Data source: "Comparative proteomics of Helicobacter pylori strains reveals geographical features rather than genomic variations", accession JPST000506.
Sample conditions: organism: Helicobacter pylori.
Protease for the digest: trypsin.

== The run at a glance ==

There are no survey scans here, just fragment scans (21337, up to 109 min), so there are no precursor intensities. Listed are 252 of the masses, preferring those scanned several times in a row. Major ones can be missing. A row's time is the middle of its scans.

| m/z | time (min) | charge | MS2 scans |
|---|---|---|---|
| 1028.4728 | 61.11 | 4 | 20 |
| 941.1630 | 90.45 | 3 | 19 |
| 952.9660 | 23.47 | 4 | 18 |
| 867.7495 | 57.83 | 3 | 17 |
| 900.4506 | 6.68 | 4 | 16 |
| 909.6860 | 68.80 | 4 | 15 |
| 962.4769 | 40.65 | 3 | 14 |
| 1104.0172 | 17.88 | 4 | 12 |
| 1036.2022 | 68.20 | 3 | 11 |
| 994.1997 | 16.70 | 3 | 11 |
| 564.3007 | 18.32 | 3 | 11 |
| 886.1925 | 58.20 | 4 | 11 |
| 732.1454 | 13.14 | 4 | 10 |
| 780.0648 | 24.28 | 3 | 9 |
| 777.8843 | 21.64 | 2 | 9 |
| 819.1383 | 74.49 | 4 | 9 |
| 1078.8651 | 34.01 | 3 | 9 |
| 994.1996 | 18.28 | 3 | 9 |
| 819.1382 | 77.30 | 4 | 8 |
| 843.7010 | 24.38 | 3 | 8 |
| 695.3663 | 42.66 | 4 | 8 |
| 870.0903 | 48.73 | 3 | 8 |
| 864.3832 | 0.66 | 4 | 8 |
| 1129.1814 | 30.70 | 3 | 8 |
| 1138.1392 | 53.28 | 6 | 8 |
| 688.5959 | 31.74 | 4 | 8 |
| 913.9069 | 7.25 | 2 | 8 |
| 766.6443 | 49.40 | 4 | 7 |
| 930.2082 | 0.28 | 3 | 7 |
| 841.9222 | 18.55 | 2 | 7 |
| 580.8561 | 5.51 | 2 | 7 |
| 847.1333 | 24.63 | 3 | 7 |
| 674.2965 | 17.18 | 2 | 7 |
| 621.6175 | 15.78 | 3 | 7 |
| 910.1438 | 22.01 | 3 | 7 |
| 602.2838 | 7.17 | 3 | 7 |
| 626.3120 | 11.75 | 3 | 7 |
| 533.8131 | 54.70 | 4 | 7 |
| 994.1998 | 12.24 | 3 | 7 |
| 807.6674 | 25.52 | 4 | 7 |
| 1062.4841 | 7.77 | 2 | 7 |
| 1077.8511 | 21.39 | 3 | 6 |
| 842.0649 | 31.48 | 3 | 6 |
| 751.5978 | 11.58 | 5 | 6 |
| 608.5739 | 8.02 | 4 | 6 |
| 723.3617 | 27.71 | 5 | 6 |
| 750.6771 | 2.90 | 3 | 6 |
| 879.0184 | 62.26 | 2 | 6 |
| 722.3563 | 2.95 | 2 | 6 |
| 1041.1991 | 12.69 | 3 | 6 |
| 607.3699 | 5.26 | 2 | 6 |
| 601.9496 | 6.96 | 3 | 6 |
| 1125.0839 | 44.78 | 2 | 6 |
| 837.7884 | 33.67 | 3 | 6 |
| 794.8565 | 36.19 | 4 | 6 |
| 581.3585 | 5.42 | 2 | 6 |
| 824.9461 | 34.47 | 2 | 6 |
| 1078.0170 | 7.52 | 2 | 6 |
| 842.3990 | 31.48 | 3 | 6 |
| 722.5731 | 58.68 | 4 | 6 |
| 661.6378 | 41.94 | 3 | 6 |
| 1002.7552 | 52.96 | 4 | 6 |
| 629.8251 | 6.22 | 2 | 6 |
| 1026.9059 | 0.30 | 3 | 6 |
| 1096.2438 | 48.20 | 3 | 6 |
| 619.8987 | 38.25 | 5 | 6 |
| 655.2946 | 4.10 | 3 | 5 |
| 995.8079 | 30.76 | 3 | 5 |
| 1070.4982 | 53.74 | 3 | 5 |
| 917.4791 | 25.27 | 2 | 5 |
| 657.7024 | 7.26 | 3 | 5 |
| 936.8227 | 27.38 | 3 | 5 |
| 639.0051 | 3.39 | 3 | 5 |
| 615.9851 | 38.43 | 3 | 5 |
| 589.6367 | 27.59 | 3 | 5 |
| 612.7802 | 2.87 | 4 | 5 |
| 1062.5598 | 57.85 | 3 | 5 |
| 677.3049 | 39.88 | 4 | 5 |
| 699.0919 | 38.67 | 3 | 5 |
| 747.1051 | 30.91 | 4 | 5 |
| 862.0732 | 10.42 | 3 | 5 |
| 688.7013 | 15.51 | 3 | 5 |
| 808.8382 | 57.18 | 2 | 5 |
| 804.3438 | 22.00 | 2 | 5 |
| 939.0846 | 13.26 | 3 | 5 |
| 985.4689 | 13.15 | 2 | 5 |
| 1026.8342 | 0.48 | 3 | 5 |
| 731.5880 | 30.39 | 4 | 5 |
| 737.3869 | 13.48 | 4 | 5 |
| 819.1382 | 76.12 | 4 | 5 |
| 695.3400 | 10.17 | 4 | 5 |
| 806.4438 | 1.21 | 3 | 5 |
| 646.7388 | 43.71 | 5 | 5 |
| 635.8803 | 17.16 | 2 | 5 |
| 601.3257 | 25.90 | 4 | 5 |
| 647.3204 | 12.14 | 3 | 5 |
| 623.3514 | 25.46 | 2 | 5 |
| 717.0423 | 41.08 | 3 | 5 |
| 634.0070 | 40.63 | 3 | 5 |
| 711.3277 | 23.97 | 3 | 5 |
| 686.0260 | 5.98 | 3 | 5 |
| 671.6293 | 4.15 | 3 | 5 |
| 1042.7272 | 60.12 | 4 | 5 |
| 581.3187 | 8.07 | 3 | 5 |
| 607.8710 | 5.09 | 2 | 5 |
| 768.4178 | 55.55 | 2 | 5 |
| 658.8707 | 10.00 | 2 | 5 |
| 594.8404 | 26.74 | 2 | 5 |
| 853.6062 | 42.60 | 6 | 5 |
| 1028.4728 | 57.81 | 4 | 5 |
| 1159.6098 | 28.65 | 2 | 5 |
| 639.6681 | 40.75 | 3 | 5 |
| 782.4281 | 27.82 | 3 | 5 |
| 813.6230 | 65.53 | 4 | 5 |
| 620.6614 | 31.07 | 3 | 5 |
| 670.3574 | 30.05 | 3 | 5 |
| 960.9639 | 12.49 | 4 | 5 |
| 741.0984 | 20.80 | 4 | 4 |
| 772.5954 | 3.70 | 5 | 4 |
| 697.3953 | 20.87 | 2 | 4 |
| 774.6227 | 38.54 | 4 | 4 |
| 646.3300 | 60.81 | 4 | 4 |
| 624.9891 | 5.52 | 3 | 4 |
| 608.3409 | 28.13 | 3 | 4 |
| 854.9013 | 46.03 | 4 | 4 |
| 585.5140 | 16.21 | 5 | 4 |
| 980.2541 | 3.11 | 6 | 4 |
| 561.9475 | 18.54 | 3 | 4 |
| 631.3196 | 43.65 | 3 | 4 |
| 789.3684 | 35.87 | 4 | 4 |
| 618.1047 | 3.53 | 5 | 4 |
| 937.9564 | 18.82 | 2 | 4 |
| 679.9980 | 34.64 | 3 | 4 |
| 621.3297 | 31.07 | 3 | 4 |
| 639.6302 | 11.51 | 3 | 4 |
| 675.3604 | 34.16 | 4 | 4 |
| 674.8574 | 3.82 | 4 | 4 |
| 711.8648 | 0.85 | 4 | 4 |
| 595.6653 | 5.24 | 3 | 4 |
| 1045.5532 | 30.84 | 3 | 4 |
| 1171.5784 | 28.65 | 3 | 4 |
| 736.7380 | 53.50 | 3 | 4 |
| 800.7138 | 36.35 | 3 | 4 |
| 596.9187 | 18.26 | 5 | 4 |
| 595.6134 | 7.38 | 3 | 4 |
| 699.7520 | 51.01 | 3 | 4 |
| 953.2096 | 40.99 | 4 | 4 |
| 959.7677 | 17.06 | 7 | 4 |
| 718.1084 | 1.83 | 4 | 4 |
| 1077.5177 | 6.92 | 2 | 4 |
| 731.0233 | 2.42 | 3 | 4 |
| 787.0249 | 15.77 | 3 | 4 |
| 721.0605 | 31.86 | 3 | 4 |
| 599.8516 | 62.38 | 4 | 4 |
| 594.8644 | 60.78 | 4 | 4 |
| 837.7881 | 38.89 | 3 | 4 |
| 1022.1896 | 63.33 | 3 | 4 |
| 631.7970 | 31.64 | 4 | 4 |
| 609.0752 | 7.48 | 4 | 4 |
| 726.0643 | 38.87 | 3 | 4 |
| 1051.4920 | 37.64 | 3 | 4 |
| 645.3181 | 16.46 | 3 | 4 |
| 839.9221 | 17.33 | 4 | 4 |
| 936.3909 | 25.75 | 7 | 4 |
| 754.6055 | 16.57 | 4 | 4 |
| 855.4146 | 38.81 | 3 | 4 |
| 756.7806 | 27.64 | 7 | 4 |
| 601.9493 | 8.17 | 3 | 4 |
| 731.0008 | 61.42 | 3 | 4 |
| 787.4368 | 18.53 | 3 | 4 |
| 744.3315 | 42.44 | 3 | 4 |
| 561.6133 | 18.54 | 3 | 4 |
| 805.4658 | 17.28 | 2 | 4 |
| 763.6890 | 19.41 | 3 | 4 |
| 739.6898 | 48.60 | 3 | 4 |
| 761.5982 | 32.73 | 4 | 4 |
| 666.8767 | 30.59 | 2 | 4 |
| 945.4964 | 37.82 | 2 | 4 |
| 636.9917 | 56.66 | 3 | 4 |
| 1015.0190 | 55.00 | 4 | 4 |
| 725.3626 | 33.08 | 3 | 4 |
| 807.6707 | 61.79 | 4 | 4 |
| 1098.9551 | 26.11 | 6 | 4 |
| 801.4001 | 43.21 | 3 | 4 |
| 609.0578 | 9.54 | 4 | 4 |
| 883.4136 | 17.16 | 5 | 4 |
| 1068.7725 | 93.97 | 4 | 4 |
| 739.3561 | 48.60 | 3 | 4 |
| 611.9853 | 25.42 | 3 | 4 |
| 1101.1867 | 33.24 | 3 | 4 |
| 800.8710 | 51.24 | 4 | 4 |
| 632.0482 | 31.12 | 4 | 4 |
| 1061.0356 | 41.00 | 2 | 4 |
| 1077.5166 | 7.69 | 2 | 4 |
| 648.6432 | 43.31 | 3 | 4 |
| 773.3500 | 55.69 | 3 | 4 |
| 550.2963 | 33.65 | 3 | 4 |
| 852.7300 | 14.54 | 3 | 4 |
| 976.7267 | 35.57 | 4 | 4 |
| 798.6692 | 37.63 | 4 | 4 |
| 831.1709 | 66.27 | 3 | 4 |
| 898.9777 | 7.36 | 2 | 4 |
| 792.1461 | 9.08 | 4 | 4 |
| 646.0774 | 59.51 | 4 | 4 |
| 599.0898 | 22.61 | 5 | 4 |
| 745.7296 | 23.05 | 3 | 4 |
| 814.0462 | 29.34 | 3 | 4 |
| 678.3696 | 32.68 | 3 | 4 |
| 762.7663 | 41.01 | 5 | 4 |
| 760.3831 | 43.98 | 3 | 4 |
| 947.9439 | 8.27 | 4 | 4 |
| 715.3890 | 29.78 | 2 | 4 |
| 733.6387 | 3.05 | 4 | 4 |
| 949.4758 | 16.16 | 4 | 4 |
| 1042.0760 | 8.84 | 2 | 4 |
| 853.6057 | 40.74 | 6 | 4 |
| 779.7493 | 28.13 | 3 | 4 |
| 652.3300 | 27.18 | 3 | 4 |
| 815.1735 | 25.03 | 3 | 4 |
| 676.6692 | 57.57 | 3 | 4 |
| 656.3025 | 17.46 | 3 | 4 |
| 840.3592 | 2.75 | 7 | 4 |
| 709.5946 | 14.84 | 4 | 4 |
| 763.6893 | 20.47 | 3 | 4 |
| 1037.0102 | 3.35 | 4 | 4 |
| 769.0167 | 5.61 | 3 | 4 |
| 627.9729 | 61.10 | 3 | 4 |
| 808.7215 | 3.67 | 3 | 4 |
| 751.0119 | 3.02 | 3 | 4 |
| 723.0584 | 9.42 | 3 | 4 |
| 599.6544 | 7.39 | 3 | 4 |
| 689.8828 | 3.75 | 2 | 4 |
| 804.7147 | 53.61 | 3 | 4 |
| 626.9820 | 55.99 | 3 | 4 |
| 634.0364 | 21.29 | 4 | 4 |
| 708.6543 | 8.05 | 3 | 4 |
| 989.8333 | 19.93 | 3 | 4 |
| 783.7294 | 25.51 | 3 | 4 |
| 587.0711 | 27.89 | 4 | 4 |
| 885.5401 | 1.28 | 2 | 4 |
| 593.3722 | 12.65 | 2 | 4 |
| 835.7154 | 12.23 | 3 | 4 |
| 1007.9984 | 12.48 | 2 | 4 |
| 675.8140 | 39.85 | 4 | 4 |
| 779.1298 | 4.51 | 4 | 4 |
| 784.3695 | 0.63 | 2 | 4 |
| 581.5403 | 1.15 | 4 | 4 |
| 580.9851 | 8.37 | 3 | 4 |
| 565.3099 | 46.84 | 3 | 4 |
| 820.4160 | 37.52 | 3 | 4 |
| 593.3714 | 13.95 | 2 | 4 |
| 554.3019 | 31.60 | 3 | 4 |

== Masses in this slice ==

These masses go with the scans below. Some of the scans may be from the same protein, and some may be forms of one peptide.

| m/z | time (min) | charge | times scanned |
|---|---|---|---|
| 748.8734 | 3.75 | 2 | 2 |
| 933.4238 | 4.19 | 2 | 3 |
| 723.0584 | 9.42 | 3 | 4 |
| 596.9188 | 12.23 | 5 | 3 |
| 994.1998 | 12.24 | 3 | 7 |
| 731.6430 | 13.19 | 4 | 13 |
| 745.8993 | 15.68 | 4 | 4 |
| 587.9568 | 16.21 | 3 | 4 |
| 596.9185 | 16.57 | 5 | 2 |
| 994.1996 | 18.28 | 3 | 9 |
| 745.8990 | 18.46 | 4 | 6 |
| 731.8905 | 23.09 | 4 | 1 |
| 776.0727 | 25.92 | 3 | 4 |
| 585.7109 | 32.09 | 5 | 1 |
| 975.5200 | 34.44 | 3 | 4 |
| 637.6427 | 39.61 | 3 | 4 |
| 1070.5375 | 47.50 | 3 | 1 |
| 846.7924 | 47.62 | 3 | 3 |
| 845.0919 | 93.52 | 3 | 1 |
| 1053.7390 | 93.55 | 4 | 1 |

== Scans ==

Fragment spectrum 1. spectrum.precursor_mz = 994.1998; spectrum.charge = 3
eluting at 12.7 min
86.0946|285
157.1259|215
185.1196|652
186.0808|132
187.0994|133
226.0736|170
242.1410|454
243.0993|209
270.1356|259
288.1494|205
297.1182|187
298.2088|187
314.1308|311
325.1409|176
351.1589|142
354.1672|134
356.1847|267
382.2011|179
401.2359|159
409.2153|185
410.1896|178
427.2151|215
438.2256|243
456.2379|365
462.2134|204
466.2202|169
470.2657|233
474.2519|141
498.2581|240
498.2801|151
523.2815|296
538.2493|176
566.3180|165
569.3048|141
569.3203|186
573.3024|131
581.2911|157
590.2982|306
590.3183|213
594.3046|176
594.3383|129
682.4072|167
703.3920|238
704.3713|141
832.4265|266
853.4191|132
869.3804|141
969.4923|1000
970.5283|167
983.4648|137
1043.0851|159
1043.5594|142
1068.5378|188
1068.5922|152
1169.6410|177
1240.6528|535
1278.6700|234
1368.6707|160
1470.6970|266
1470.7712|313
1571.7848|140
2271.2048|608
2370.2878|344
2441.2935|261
Hits:
  IALQNAVSVSSLLLTTEATVHEIKE(cam)EK, unlikely
  IALQNAVSVSSLLLTTEATVHEIKEE(cam)K, unlikely
Same sequence; the site is what is uncertain.
From: Chaperonin GroEL (groEL, P42383), if the peptide is right
Annotated peaks under the best match: 462.2134 y3; 590.3183 y4; 703.3920 y5; 832.4265 y6; 969.4923 y7; 1240.6528 y10; 1470.7712 y12; 1571.7848 y13; 2271.2048 y20; 2370.2878 y21; 2441.2935 y22; 298.2088 b3; 523.2815 b5-NH3; 401.2359 internal SSLL; 409.2153 internal ATVH; 86.0946 imm L/I

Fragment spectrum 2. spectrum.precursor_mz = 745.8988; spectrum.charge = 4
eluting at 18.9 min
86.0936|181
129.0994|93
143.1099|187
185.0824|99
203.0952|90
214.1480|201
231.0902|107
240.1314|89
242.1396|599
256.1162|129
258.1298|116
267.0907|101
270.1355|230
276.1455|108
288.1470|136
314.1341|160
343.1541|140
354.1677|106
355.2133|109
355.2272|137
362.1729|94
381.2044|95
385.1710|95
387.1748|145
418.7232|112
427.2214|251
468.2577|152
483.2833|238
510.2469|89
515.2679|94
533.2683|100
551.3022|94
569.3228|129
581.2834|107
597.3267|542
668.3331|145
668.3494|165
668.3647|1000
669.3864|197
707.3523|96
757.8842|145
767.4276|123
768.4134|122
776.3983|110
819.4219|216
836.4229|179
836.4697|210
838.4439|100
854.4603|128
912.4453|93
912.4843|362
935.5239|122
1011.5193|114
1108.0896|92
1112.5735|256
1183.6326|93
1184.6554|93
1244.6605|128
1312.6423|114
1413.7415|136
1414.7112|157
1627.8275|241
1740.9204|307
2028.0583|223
Hits:
  (cam)-IALQNAVSVSSLLLTTEATVHEIKEEK, likely
From: Chaperonin GroEL (groEL, P42383), if the peptide is right
Annotated peaks: 912.4843 y7; 1011.5193 y8; 1112.5735 y9; 1183.6326 y10; 1312.6423 y11; 707.3523 y12++; 757.8842 y13++; 1627.8275 y14; 1740.9204 y15; 2028.0583 y18; 355.2272 b3; 483.2833 b4; 597.3267 b5; 668.3647 b6; 767.4276 b7; 854.4603 b8; 129.0994 y1-H2O; 387.1748 y3-H2O; 515.2679 y4-H2O; 836.4697 b8-H2O; 935.5239 b9-H2O; 214.1480 a2; 427.2214 internal ALQN; 86.0936 imm L/I

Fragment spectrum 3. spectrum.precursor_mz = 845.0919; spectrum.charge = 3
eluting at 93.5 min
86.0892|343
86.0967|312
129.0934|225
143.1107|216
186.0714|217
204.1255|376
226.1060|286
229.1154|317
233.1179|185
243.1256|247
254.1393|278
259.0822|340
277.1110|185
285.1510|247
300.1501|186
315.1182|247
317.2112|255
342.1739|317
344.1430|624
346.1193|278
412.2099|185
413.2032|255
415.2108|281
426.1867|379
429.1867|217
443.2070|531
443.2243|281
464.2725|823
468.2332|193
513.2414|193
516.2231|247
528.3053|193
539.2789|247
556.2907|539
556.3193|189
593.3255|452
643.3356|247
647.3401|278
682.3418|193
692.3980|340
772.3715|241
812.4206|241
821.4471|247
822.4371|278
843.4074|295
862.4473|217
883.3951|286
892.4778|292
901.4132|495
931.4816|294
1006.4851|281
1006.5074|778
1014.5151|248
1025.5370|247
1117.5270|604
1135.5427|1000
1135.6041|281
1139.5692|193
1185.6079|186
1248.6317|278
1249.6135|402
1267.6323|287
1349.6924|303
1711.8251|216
Hits:
  TGGQVISEELGLTLENAEVEFLGK, confident
From: a variant or close relative of Chaperonin GroEL (groEL, P42383)
Annotated peaks: 593.3255 y5; 692.3980 y6; 821.4471 y7; 892.4778 y8; 1006.5074 y9; 1135.5427 y10; 1248.6317 y11; 1349.6924 y12; 443.2243 b5; 556.3193 b6; 643.3356 b7; 772.3715 b8; 901.4132 b9; 1014.5151 b10; 539.2789 b6-NH3; 1267.6323 b13-H2O; 342.1739 internal GGQV; 86.0967 imm L/I

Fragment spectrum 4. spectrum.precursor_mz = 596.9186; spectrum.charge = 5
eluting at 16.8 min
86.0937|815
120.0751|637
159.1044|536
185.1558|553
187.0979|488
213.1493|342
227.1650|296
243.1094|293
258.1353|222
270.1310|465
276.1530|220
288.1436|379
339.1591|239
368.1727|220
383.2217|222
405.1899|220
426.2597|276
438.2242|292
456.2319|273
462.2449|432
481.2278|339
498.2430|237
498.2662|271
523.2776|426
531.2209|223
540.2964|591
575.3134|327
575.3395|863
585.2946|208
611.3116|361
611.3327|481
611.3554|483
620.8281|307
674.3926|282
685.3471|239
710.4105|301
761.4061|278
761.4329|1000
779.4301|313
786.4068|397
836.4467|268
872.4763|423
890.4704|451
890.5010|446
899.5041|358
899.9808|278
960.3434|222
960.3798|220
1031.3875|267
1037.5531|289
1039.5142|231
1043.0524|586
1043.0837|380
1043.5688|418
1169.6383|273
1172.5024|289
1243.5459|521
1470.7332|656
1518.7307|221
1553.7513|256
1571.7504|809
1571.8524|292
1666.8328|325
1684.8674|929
Hits:
  IALQNAVSVSSLLLTTEATVH(cam)EIKEEK, unlikely
  IALQNAVSVSSLLLTTEATVHEIK(cam)EEK, unlikely
  IALQNAVSVSSLLLTTEATVHE(cam)IKEEK, unlikely
Same sequence; the site is what is uncertain.
From: Chaperonin GroEL (groEL, P42383), if the peptide is right
Annotated peaks under the best match: 276.1530 y2; 405.1899 y3; 1169.6383 y9; 620.8281 y10++; 685.3471 y11++; 1470.7332 y12; 786.4068 y13++; 1684.8674 y14; 1043.0524 y18++; 611.3554 b6; 710.4105 b7; 1553.7513 y13-H2O; 1666.8328 y14-H2O; 890.4704 y15-H2O++; 523.2776 b5-NH3; 779.4301 b8-H2O; 86.0937 imm L/I

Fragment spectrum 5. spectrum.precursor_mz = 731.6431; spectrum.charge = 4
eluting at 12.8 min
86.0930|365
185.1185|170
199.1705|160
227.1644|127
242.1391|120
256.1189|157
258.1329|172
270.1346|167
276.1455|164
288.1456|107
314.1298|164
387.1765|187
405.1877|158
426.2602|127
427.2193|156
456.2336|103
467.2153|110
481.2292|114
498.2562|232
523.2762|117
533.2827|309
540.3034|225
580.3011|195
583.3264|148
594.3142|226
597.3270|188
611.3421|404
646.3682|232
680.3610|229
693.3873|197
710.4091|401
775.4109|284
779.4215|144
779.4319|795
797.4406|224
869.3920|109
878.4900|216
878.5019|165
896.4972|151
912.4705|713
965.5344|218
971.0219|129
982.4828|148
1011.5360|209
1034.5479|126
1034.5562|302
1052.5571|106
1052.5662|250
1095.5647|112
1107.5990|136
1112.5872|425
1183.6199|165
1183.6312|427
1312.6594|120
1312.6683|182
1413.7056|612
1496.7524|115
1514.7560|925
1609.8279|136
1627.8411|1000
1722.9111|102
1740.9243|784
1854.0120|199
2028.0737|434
Hits:
  IALQNAVSVSSLLLTTEATVHEIKEEK, confident
From: Chaperonin GroEL (groEL, P42383)
Annotated peaks: 405.1877 y3; 533.2827 y4; 646.3682 y5; 775.4109 y6; 912.4705 y7; 1011.5360 y8; 1112.5872 y9; 1183.6312 y10; 1312.6683 y11; 1413.7056 y12; 1514.7560 y13; 1627.8411 y14; 1740.9243 y15; 1854.0120 y16; 971.0219 y17++; 2028.0737 y18; 1107.5990 y20++; 426.2602 b4; 540.3034 b5; 611.3421 b6; 710.4091 b7; 797.4406 b8; 896.4972 b9; 387.1765 y3-H2O; 1095.5647 y9-NH3; 1496.7524 y13-H2O; 1609.8279 y14-H2O; 1722.9111 y15-H2O; 523.2762 b5-NH3; 594.3142 b6-NH3; 693.3873 b7-NH3; 779.4319 b8-H2O; 878.5019 b9-H2O; 965.5344 b10-H2O; 1052.5662 b11-H2O; 86.0930 imm L/I

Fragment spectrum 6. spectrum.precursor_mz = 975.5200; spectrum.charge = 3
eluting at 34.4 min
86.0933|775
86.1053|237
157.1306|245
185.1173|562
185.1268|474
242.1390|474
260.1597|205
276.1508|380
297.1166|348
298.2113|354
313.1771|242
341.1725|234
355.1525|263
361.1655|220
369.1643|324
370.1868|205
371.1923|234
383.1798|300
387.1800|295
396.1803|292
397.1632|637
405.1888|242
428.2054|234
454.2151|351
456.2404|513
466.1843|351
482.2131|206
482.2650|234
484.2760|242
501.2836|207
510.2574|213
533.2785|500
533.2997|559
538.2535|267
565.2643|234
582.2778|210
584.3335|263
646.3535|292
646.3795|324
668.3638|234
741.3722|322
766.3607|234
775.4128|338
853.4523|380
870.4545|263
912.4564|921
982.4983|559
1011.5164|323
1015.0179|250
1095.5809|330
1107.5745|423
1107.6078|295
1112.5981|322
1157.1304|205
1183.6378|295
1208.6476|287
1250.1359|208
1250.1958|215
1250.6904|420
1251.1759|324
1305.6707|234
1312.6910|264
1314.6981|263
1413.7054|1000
Hits:
  IALQNAVSVSSLLLTTEATVHEIKEEK with an M+1 precursor, likely
  IALQN(deam)AVSVSSLLLTTEATVHEIKEEK, unlikely
  IALQ(deam)NAVSVSSLLLTTEATVHEIKEEK, unlikely
From: Chaperonin GroEL (groEL, P42383)
Annotated peaks under the best match: 276.1508 y2; 533.2997 y4; 646.3795 y5; 775.4128 y6; 1112.5981 y9; 1183.6378 y10; 1312.6910 y11; 1413.7054 y12; 1107.6078 y20++; 1157.1304 y21++; 185.1268 b2; 298.2113 b3; 387.1800 y3-H2O; 1095.5809 y9-NH3; 157.1306 a2

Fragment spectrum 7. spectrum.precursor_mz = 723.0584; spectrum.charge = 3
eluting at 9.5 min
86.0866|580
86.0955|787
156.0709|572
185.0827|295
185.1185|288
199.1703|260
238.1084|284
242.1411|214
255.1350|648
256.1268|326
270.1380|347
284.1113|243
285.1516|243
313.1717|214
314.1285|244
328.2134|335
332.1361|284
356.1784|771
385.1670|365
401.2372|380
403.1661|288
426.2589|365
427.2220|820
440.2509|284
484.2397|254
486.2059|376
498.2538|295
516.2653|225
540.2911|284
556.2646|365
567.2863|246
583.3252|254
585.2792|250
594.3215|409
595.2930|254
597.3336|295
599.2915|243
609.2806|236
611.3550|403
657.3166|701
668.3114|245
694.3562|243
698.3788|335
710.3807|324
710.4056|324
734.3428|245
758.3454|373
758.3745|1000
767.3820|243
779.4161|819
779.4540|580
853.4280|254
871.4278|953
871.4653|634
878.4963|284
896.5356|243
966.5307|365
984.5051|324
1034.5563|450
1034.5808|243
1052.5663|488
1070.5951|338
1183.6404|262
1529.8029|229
Compared with scan 5, this peptide measures about 756.39 Da lighter. The peaks in common include that scan's b6 and b7. Moved by the same mass: that scan's y11 to 556.2646 (y5 here), y12 to 657.3166 (y6 here), y13 to 758.3745 (y7 here), y14 to 871.4653 (y8 here).
Hits:
  IALQNAVSVSSLLLTTEATVH, probable
From: Chaperonin GroEL (groEL, P42383)
Annotated peaks: 427.2220 y4; 556.2646 y5; 657.3166 y6; 758.3745 y7; 871.4653 y8; 611.3550 b6; 710.4056 b7; 896.5356 b9; 1070.5951 b11; 853.4280 y8-H2O; 594.3215 b6-NH3; 779.4540 b8-H2O; 878.4963 b9-H2O; 966.5307 b10-NH3; 1052.5663 b11-H2O; 86.0955 imm L/I

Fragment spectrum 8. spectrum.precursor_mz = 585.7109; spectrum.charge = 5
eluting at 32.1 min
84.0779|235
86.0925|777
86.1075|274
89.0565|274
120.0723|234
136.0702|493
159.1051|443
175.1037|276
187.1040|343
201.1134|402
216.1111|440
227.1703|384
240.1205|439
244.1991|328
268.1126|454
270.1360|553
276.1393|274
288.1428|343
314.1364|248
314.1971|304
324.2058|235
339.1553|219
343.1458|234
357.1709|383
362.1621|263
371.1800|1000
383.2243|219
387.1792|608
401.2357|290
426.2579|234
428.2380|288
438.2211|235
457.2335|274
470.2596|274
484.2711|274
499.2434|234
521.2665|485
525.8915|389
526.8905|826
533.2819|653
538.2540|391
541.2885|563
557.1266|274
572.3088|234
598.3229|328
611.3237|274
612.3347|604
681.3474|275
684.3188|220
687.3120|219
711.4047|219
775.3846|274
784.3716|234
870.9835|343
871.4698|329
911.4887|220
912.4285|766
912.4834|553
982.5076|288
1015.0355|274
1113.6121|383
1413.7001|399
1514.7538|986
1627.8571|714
Relative to scan 5, this peptide measures about 0.97 Da heavier. Recurring here: that scan's y7, y12, y13 and y14. Moved by the same mass: that scan's b5 to 541.2885.
Hits:
  IALQN(deam)AVSVSSLLLTTEATVHEIKEEK, likely
  IALQ(deam)NAVSVSSLLLTTEATVHEIKEEK, unlikely
Same sequence; the site is what is uncertain.
From: Chaperonin GroEL (groEL, P42383)
Annotated peaks under the best match: 912.4834 y7; 438.2211 y11+++; 1413.7001 y12; 1514.7538 y13; 1627.8571 y14; 870.9835 y15++; 541.2885 b5; 612.3347 b6; 711.4047 b7

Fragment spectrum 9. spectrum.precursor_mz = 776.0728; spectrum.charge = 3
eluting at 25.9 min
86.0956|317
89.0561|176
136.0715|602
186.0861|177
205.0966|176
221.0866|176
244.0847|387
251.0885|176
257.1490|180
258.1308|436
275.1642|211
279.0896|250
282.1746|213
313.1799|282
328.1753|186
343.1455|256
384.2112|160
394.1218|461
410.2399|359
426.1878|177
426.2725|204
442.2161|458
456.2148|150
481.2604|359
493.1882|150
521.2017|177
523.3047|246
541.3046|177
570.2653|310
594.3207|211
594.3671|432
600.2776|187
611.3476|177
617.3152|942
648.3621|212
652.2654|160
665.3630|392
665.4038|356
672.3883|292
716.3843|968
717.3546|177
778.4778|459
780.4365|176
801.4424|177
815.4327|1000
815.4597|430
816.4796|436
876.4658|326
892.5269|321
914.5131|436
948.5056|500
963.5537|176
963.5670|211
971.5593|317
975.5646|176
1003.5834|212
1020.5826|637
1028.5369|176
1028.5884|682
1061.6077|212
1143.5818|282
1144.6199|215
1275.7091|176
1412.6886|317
Hits:
  APLAQIAINAGYDGGVVVNEVQK, confident
From: a variant or close relative of Chaperonin GroEL (groEL, P42383)
Annotated peaks: 617.3152 y5; 716.3843 y6; 815.4597 y7; 914.5131 y8; 971.5593 y9; 1028.5884 y10; 1143.5818 y11; 594.3671 b6; 665.4038 b7; 778.4778 b8; 892.5269 b9; 963.5670 b10; 1020.5826 b11; 648.3621 b7-NH3; 410.2399 internal PLAQ; 426.2725 internal LAQI; 86.0956 imm L/I

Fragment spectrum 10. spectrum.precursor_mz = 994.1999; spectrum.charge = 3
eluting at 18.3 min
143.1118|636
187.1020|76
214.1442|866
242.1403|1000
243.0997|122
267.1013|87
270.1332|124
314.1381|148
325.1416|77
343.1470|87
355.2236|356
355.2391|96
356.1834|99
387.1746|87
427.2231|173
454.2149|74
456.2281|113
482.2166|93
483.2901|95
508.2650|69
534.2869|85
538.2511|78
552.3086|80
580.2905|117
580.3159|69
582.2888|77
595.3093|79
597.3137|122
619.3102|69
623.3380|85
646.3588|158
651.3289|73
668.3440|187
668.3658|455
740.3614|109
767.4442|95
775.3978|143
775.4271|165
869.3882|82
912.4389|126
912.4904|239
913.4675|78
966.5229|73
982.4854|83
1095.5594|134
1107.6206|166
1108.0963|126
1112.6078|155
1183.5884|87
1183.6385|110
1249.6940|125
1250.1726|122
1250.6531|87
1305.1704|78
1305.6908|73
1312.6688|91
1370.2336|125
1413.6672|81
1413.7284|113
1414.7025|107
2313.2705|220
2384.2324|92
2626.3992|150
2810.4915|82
Hits:
  (cam)-IALQNAVSVSSLLLTTEATVHEIKEEK, unlikely
From: Chaperonin GroEL (groEL, P42383), if the peptide is right
Annotated peaks: 775.4271 y6; 912.4904 y7; 1112.6078 y9; 1183.6385 y10; 1312.6688 y11; 1413.7284 y12; 2313.2705 y21; 1249.6940 y23++; 2626.3992 y24; 1370.2336 y25++; 2810.4915 y26; 355.2391 b3; 483.2901 b4; 668.3658 b6; 767.4442 b7; 1095.5594 y9-NH3; 1305.1704 y24-NH3++; 580.3159 b5-NH3

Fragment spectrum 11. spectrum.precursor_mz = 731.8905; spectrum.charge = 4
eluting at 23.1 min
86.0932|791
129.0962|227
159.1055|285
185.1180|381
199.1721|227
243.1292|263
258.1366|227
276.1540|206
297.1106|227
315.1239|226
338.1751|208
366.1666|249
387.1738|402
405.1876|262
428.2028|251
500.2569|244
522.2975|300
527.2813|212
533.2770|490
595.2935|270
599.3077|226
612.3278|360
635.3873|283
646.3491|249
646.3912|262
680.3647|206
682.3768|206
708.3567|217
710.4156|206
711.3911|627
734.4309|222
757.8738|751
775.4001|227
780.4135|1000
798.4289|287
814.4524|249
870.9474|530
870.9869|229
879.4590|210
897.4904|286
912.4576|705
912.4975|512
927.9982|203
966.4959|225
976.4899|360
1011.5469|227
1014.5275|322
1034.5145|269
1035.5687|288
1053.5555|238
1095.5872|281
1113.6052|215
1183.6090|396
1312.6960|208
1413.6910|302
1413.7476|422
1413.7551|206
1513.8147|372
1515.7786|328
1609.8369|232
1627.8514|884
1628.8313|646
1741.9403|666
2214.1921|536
Against scan 5, the neutral mass is about 0.99 Da heavier. Shared peaks include that scan's y3, y6, y7, y8, y10, y11 and y14. Shifted by that mass: that scan's b6 to 612.3278, b7 to 711.3911, b8 to 798.4289, b9 to 897.4904.
Hits:
  IALQN(deam)AVSVSSLLLTTEATVHEIKEEK, possible
  IALQ(deam)NAVSVSSLLLTTEATVHEIKEEK, unlikely
Same sequence; the site is what is uncertain.
From: Chaperonin GroEL (groEL, P42383)
Annotated peaks under the best match: 276.1540 y2; 405.1876 y3; 775.4001 y6; 912.4576 y7; 1011.5469 y8; 1183.6090 y10; 1312.6960 y11; 1413.7476 y12; 757.8738 y13++; 1627.8514 y14; 870.9869 y15++; 1014.5275 y18++; 2214.1921 y20; 612.3278 b6; 711.3911 b7; 798.4289 b8; 897.4904 b9; 1741.9403 b17; 1095.5872 y9-NH3; 1609.8369 y14-H2O; 595.2935 b6-NH3; 780.4135 b8-H2O; 1053.5555 b11-H2O; 86.0932 imm L/I

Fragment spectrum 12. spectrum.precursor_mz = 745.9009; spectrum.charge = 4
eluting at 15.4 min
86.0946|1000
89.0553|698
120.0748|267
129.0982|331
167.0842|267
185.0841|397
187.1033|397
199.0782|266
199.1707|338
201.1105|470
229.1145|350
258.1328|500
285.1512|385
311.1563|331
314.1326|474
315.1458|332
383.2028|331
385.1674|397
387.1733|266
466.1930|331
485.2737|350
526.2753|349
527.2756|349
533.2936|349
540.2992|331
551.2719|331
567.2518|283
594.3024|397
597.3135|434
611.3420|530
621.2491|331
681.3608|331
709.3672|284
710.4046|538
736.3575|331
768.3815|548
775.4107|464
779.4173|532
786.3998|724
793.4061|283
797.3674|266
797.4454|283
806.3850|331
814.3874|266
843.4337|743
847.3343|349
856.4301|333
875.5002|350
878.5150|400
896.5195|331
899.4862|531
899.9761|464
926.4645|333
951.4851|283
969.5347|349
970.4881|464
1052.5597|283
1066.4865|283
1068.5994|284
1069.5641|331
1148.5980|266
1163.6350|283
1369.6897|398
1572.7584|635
Hits:
  IALQNAVSVSSLLLTTEATVH(cam)EIKEEK, unlikely
From: Chaperonin GroEL (groEL, P42383), if the peptide is right
Annotated peaks: 533.2936 y4; 775.4107 y6; 1369.6897 y11; 786.3998 y13++; 899.4862 y15++; 611.3420 b6; 797.4454 b8; 896.5195 b9; 951.4851 y7-H2O; 526.2753 y8-NH3++; 878.5150 b9-H2O; 1052.5597 b11-H2O; 86.0946 imm L/I

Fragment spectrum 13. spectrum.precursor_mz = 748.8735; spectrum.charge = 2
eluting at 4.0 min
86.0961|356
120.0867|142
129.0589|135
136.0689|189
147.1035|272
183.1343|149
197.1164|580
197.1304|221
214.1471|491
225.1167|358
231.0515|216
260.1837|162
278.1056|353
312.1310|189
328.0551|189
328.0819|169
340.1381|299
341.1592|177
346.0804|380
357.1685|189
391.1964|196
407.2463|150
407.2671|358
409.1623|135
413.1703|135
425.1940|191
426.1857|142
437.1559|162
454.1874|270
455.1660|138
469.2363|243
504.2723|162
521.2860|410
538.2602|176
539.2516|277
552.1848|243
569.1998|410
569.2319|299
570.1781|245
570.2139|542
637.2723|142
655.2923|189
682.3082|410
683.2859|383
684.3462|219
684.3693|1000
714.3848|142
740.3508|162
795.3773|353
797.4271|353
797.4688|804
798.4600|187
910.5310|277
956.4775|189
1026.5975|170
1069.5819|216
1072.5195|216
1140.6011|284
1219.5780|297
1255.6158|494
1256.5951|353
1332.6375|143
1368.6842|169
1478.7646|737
Hits:
  QLDDDIIYNFLK, confident
From: Methyltransferase (BB432_03185, A0AAX0RIA6)
Annotated peaks: 407.2671 y3; 684.3693 y5; 797.4688 y6; 910.5310 y7; 1140.6011 y9; 1255.6158 y10; 1368.6842 y11; 504.2723 y4-NH3; 454.1874 b4-H2O; 570.2139 b5-NH3; 682.3082 b6-H2O; 683.2859 b6-NH3; 795.3773 b7-H2O; 1219.5780 b10-H2O; 1332.6375 b11-H2O; 391.1964 internal IYN; 538.2602 internal IYNF; 86.0961 imm L/I

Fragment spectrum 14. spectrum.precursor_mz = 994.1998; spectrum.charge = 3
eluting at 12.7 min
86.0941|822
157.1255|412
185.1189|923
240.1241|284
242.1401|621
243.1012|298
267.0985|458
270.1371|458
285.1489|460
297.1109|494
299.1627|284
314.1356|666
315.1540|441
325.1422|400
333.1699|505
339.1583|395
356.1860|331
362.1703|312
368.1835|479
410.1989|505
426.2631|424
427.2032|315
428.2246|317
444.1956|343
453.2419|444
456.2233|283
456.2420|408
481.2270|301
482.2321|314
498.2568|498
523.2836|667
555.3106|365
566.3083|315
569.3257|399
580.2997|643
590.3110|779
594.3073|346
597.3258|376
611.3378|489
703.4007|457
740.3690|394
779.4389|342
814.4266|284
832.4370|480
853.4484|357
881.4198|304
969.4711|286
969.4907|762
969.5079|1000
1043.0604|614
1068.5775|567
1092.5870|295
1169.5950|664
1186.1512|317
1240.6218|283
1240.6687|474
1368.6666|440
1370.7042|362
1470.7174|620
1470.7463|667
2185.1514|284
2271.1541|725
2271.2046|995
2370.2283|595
Hits:
  IALQNAVSVSSLLLTTEATVHEIKEE(cam)K, unlikely
  IALQNAVSVSSLLLTTEATVHEIK(cam)EEK, unlikely
  IALQNAVSVSSLLLTTEATVHEIKE(cam)EK, unlikely
Same sequence; the site is what is uncertain.
From: Chaperonin GroEL (groEL, P42383), if the peptide is right
Annotated peaks under the best match: 590.3110 y4; 703.4007 y5; 832.4370 y6; 969.5079 y7; 1068.5775 y8; 1169.5950 y9; 1240.6687 y10; 1470.7463 y12; 1043.0604 y18++; 1092.5870 y19++; 2271.2046 y20; 426.2631 b4; 814.4266 y6-H2O; 523.2836 b5-NH3; 779.4389 b8-H2O; 86.0941 imm L/I

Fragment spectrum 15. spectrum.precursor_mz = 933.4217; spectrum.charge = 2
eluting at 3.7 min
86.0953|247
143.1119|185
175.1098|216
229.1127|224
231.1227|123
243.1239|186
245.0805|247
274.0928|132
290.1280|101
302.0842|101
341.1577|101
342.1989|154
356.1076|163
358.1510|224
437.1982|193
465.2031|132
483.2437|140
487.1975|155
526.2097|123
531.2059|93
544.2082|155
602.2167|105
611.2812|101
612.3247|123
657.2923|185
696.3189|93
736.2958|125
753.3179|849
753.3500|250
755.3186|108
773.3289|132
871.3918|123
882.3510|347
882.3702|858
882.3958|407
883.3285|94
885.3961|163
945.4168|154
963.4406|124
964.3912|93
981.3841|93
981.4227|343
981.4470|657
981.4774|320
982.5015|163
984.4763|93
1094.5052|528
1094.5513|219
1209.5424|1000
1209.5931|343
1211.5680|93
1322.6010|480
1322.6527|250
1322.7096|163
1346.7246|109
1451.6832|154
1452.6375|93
Hits: no confident match

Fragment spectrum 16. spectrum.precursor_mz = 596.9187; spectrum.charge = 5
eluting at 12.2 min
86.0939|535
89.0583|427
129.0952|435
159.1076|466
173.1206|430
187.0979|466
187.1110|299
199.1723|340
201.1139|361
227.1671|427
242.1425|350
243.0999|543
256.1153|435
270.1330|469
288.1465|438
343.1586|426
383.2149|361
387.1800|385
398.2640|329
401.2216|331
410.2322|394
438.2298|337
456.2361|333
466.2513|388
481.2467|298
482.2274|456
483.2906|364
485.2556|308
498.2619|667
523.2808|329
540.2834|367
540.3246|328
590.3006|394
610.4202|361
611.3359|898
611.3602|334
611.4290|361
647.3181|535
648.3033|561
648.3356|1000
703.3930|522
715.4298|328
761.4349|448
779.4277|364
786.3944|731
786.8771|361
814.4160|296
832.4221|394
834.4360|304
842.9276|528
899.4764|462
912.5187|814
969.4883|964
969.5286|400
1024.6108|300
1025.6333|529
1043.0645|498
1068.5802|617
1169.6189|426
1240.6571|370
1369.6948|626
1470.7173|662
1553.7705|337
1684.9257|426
Hits:
  IALQNAVSVSSLLLTTEATVH(cam)EIKEEK, unlikely
  IALQNAVSVSSLLLTTEATVHEIK(cam)EEK, unlikely
  IALQNAVSVSSLLLTTEATVHEIKEEK(cam), unlikely
  IALQNAVSVSSLLLTTEATVHEIKEE(cam)K, unlikely
Same sequence; the site is what is uncertain.
From: Chaperonin GroEL (groEL, P42383), if the peptide is right
Annotated peaks under the best match: 969.4883 y7; 485.2556 y7++; 1068.5802 y8; 1169.6189 y9; 1240.6571 y10; 1369.6948 y11; 1470.7173 y12; 786.3944 y13++; 842.9276 y14++; 899.4764 y15++; 1043.0645 y18++; 540.3246 b5; 611.3602 b6; 387.1800 y3-H2O; 1553.7705 y13-H2O; 834.4360 y14-NH3++; 523.2808 b5-NH3; 779.4277 b8-H2O; 86.0939 imm L/I

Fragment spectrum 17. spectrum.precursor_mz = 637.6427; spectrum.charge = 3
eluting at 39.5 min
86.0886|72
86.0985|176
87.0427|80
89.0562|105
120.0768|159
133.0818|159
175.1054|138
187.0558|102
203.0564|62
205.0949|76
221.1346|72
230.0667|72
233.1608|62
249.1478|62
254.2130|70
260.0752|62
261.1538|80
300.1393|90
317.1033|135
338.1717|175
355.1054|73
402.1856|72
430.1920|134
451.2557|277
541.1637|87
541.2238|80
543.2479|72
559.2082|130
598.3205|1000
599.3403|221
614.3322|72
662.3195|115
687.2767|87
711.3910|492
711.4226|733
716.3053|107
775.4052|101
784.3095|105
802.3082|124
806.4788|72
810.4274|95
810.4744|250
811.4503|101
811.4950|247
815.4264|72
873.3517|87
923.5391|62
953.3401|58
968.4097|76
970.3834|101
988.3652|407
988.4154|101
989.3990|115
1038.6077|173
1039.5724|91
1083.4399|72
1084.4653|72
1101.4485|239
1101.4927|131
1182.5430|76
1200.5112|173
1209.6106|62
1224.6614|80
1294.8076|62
Hits:
  DSGGIEQDADIVLFLYR, probable
From: Replicative DNA helicase DnaB (dnaB, O25916)
Annotated peaks: 451.2557 y3; 598.3205 y4; 711.4226 y5; 810.4744 y6; 1038.6077 y8; 1224.6614 y10; 317.1033 b4; 430.1920 b5; 687.2767 b7; 802.3082 b8; 873.3517 b9; 988.3652 b10; 1101.4485 b11; 1200.5112 b12; 541.2238 b6-H2O; 784.3095 b8-H2O; 970.3834 b10-H2O; 1083.4399 b11-H2O; 1182.5430 b12-H2O; 86.0985 imm L/I

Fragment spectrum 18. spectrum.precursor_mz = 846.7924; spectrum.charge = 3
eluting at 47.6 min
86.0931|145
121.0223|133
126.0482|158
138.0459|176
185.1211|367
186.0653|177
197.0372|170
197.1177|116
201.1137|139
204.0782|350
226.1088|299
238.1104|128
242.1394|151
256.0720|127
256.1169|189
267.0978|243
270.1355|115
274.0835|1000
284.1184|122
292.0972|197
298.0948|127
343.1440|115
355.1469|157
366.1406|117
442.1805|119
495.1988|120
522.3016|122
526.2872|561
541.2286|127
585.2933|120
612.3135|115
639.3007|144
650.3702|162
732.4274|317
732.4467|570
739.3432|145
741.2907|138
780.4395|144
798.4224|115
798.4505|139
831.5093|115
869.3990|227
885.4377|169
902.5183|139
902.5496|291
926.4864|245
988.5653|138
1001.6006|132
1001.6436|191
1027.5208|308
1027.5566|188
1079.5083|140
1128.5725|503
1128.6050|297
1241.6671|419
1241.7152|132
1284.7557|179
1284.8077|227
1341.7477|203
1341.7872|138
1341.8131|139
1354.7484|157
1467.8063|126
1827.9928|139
Hits:
  IALQN(deam)AVSVSSLLLTTEATVHEIK, likely
  IALQ(deam)NAVSVSSLLLTTEATVHEIK, unlikely
  IALQNAVSVSSLLLTTEATVHEIK with an M+1 precursor, unlikely
From: Chaperonin GroEL (groEL, P42383)
Annotated peaks under the best match: 926.4864 y8; 1128.5725 y10; 1241.6671 y11; 1354.7484 y12; 1827.9928 y17; 798.4224 b8

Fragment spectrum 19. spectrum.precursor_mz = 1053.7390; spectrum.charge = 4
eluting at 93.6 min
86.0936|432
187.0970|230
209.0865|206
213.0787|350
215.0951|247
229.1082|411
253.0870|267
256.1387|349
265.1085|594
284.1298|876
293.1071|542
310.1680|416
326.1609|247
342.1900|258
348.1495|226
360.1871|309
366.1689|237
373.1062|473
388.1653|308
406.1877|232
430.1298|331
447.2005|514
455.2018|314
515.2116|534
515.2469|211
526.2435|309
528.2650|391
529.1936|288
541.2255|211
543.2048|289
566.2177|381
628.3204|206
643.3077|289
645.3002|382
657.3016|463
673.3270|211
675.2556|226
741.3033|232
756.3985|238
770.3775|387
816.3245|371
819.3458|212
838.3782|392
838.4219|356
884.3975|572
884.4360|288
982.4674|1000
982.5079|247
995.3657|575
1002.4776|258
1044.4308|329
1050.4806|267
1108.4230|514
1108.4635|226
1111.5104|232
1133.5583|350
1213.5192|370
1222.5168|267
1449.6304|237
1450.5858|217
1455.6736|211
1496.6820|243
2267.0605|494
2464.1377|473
Hits:
  EYIC(cam)PDC(cam)GILLDVEAPTPWYPVIHDFEPDIEAFYK, possible
From: Acetone carboxylase subunit gamma (DB721_02825, A0A2T6SBR8), if the peptide is right
Annotated peaks: 982.4674 y8; 1111.5104 y9; 1133.5583 y18++; 2464.1377 y20; 293.1071 b2; 406.1877 b3; 566.2177 b4; 995.3657 b8; 1108.4635 b9; 1449.6304 b12; 86.0936 imm L/I

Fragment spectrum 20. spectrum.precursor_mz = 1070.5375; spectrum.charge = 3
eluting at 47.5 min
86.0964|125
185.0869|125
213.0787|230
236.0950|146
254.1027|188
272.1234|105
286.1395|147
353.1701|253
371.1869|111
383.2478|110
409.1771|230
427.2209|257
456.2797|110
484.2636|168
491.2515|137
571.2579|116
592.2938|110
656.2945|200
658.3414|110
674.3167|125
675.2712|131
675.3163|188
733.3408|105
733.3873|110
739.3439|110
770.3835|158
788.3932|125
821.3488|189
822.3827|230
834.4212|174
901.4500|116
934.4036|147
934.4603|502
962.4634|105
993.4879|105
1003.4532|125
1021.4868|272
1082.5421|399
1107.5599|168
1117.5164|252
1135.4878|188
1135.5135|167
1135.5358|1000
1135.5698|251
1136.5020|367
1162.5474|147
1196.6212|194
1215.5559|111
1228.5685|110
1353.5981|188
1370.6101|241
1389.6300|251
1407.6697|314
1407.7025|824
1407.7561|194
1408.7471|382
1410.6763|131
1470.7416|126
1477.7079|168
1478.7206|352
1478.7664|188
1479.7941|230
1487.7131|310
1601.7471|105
Hits:
  ERVSSDFISNPSSVIIAPDLTFTLENMVK, probable
From: a variant or close relative of Glyceraldehyde-3-phosphate dehydrogenase (gapA, P55971)
Annotated peaks: 733.3873 y6; 834.4212 y7; 491.2515 y8++; 1082.5421 y9; 1407.7025 y12; 1478.7664 y13; 674.3167 b6; 934.4603 b8; 1021.4868 b9; 1135.5358 b10; 656.2945 b6-H2O; 1117.5164 b10-H2O; 1215.5559 b11-NH3; 1389.6300 b13-NH3; 1487.7131 b14-H2O; 1601.7471 b15-NH3; 993.4879 a9; 272.1234 internal PSS; 86.0964 imm L/I

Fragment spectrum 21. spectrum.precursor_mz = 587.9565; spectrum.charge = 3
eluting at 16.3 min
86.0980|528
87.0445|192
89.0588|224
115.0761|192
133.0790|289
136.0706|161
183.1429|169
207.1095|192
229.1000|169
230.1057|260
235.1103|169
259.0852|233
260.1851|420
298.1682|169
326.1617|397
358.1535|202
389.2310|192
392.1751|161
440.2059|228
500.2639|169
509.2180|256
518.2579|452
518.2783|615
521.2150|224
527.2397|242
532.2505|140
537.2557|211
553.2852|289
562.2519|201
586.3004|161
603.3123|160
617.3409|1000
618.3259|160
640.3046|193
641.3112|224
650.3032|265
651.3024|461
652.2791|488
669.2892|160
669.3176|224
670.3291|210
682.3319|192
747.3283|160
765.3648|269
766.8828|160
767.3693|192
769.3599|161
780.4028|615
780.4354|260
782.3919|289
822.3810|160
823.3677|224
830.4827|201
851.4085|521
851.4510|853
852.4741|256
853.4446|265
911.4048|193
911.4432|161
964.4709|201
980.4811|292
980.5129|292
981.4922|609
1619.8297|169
Hits:
  AASPIDNIEAYVEEIK, confident
From: Replicative DNA helicase DnaB (dnaB, O25916)
Annotated peaks: 389.2310 y3; 518.2783 y4; 617.3409 y5; 780.4028 y6; 851.4510 y7; 980.4811 y8; 766.8828 y13++; 1619.8297 y14; 669.3176 b7; 782.3919 b8; 911.4432 b9; 500.2639 y4-H2O; 537.2557 b6-H2O; 651.3024 b7-H2O; 652.2791 b7-NH3; 765.3648 b8-NH3; 964.4709 b10-H2O; 392.1751 internal YVE; 521.2150 internal YVEE; 682.3319 internal PIDNIE; 86.0980 imm L/I

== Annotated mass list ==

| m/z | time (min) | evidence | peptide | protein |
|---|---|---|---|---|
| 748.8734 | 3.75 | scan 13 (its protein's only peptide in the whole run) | QLDDDIIYNFLK | Methyltransferase (A0AAX0RIA6) (rests on one peptide) |
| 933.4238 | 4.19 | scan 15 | no label | - |
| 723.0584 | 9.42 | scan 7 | IALQNAVSVSSLLLTTEATVH | groEL |
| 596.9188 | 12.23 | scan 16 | IALQNAVSVSSLLLTTEATVH(cam)EIKEEK (only a guess) | groEL, if the peptide is right |
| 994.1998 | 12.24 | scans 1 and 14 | IALQNAVSVSSLLLTTEATVHEIKEE(cam)K (only a guess) | groEL, if the peptide is right |
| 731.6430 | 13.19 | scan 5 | IALQNAVSVSSLLLTTEATVHEIKEEK | groEL |
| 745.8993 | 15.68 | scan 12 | IALQNAVSVSSLLLTTEATVH(cam)EIKEEK (only a guess) | groEL, if the peptide is right |
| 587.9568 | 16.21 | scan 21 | AASPIDNIEAYVEEIK | dnaB |
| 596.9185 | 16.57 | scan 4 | IALQNAVSVSSLLLTTEATVH(cam)EIKEEK (only a guess) | groEL, if the peptide is right |
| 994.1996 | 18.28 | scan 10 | (cam)-IALQNAVSVSSLLLTTEATVHEIKEEK (only a guess) | groEL, if the peptide is right |
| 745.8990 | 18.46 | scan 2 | (cam)-IALQNAVSVSSLLLTTEATVHEIKEEK (uncertain) | groEL, if the peptide is right |
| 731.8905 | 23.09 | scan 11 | IALQN(deam)AVSVSSLLLTTEATVHEIKEEK (site uncertain) | groEL |
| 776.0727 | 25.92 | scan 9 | APLAQIAINAGYDGGVVVNEVQK | a variant or close relative of groEL |
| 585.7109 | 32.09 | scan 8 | IALQN(deam)AVSVSSLLLTTEATVHEIKEEK (site uncertain) | groEL |
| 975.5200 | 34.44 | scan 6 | IALQNAVSVSSLLLTTEATVHEIKEEK with an M+1 precursor (modification uncertain) | groEL |
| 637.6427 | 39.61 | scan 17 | DSGGIEQDADIVLFLYR | dnaB |
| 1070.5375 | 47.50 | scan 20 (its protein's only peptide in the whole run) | ERVSSDFISNPSSVIIAPDLTFTLENMVK | a variant or close relative of gapA (rests on one peptide) |
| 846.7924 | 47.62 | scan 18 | IALQN(deam)AVSVSSLLLTTEATVHEIK (modification uncertain) | groEL |
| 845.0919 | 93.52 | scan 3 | TGGQVISEELGLTLENAEVEFLGK | a variant or close relative of groEL |
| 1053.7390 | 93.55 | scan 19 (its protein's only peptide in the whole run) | EYIC(cam)PDC(cam)GILLDVEAPTPWYPVIHDFEPDIEAFYK (uncertain) | Acetone carboxylase subunit gamma (A0A2T6SBR8), if the peptide is right (rests on one peptide) |

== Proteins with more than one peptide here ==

- Scans 3, 5, 6, 7, 8, 9, 11 and 18: 5 peptides of Chaperonin GroEL (groEL, P42383) or of its close relatives. Scans 1, 2, 4, 10, 12, 14 and 16 may belong here too.
- Scans 17 and 21: 2 peptides of Replicative DNA helicase DnaB (dnaB, O25916). These scans cover residues 87-102 and 374-390 of its 488 residues.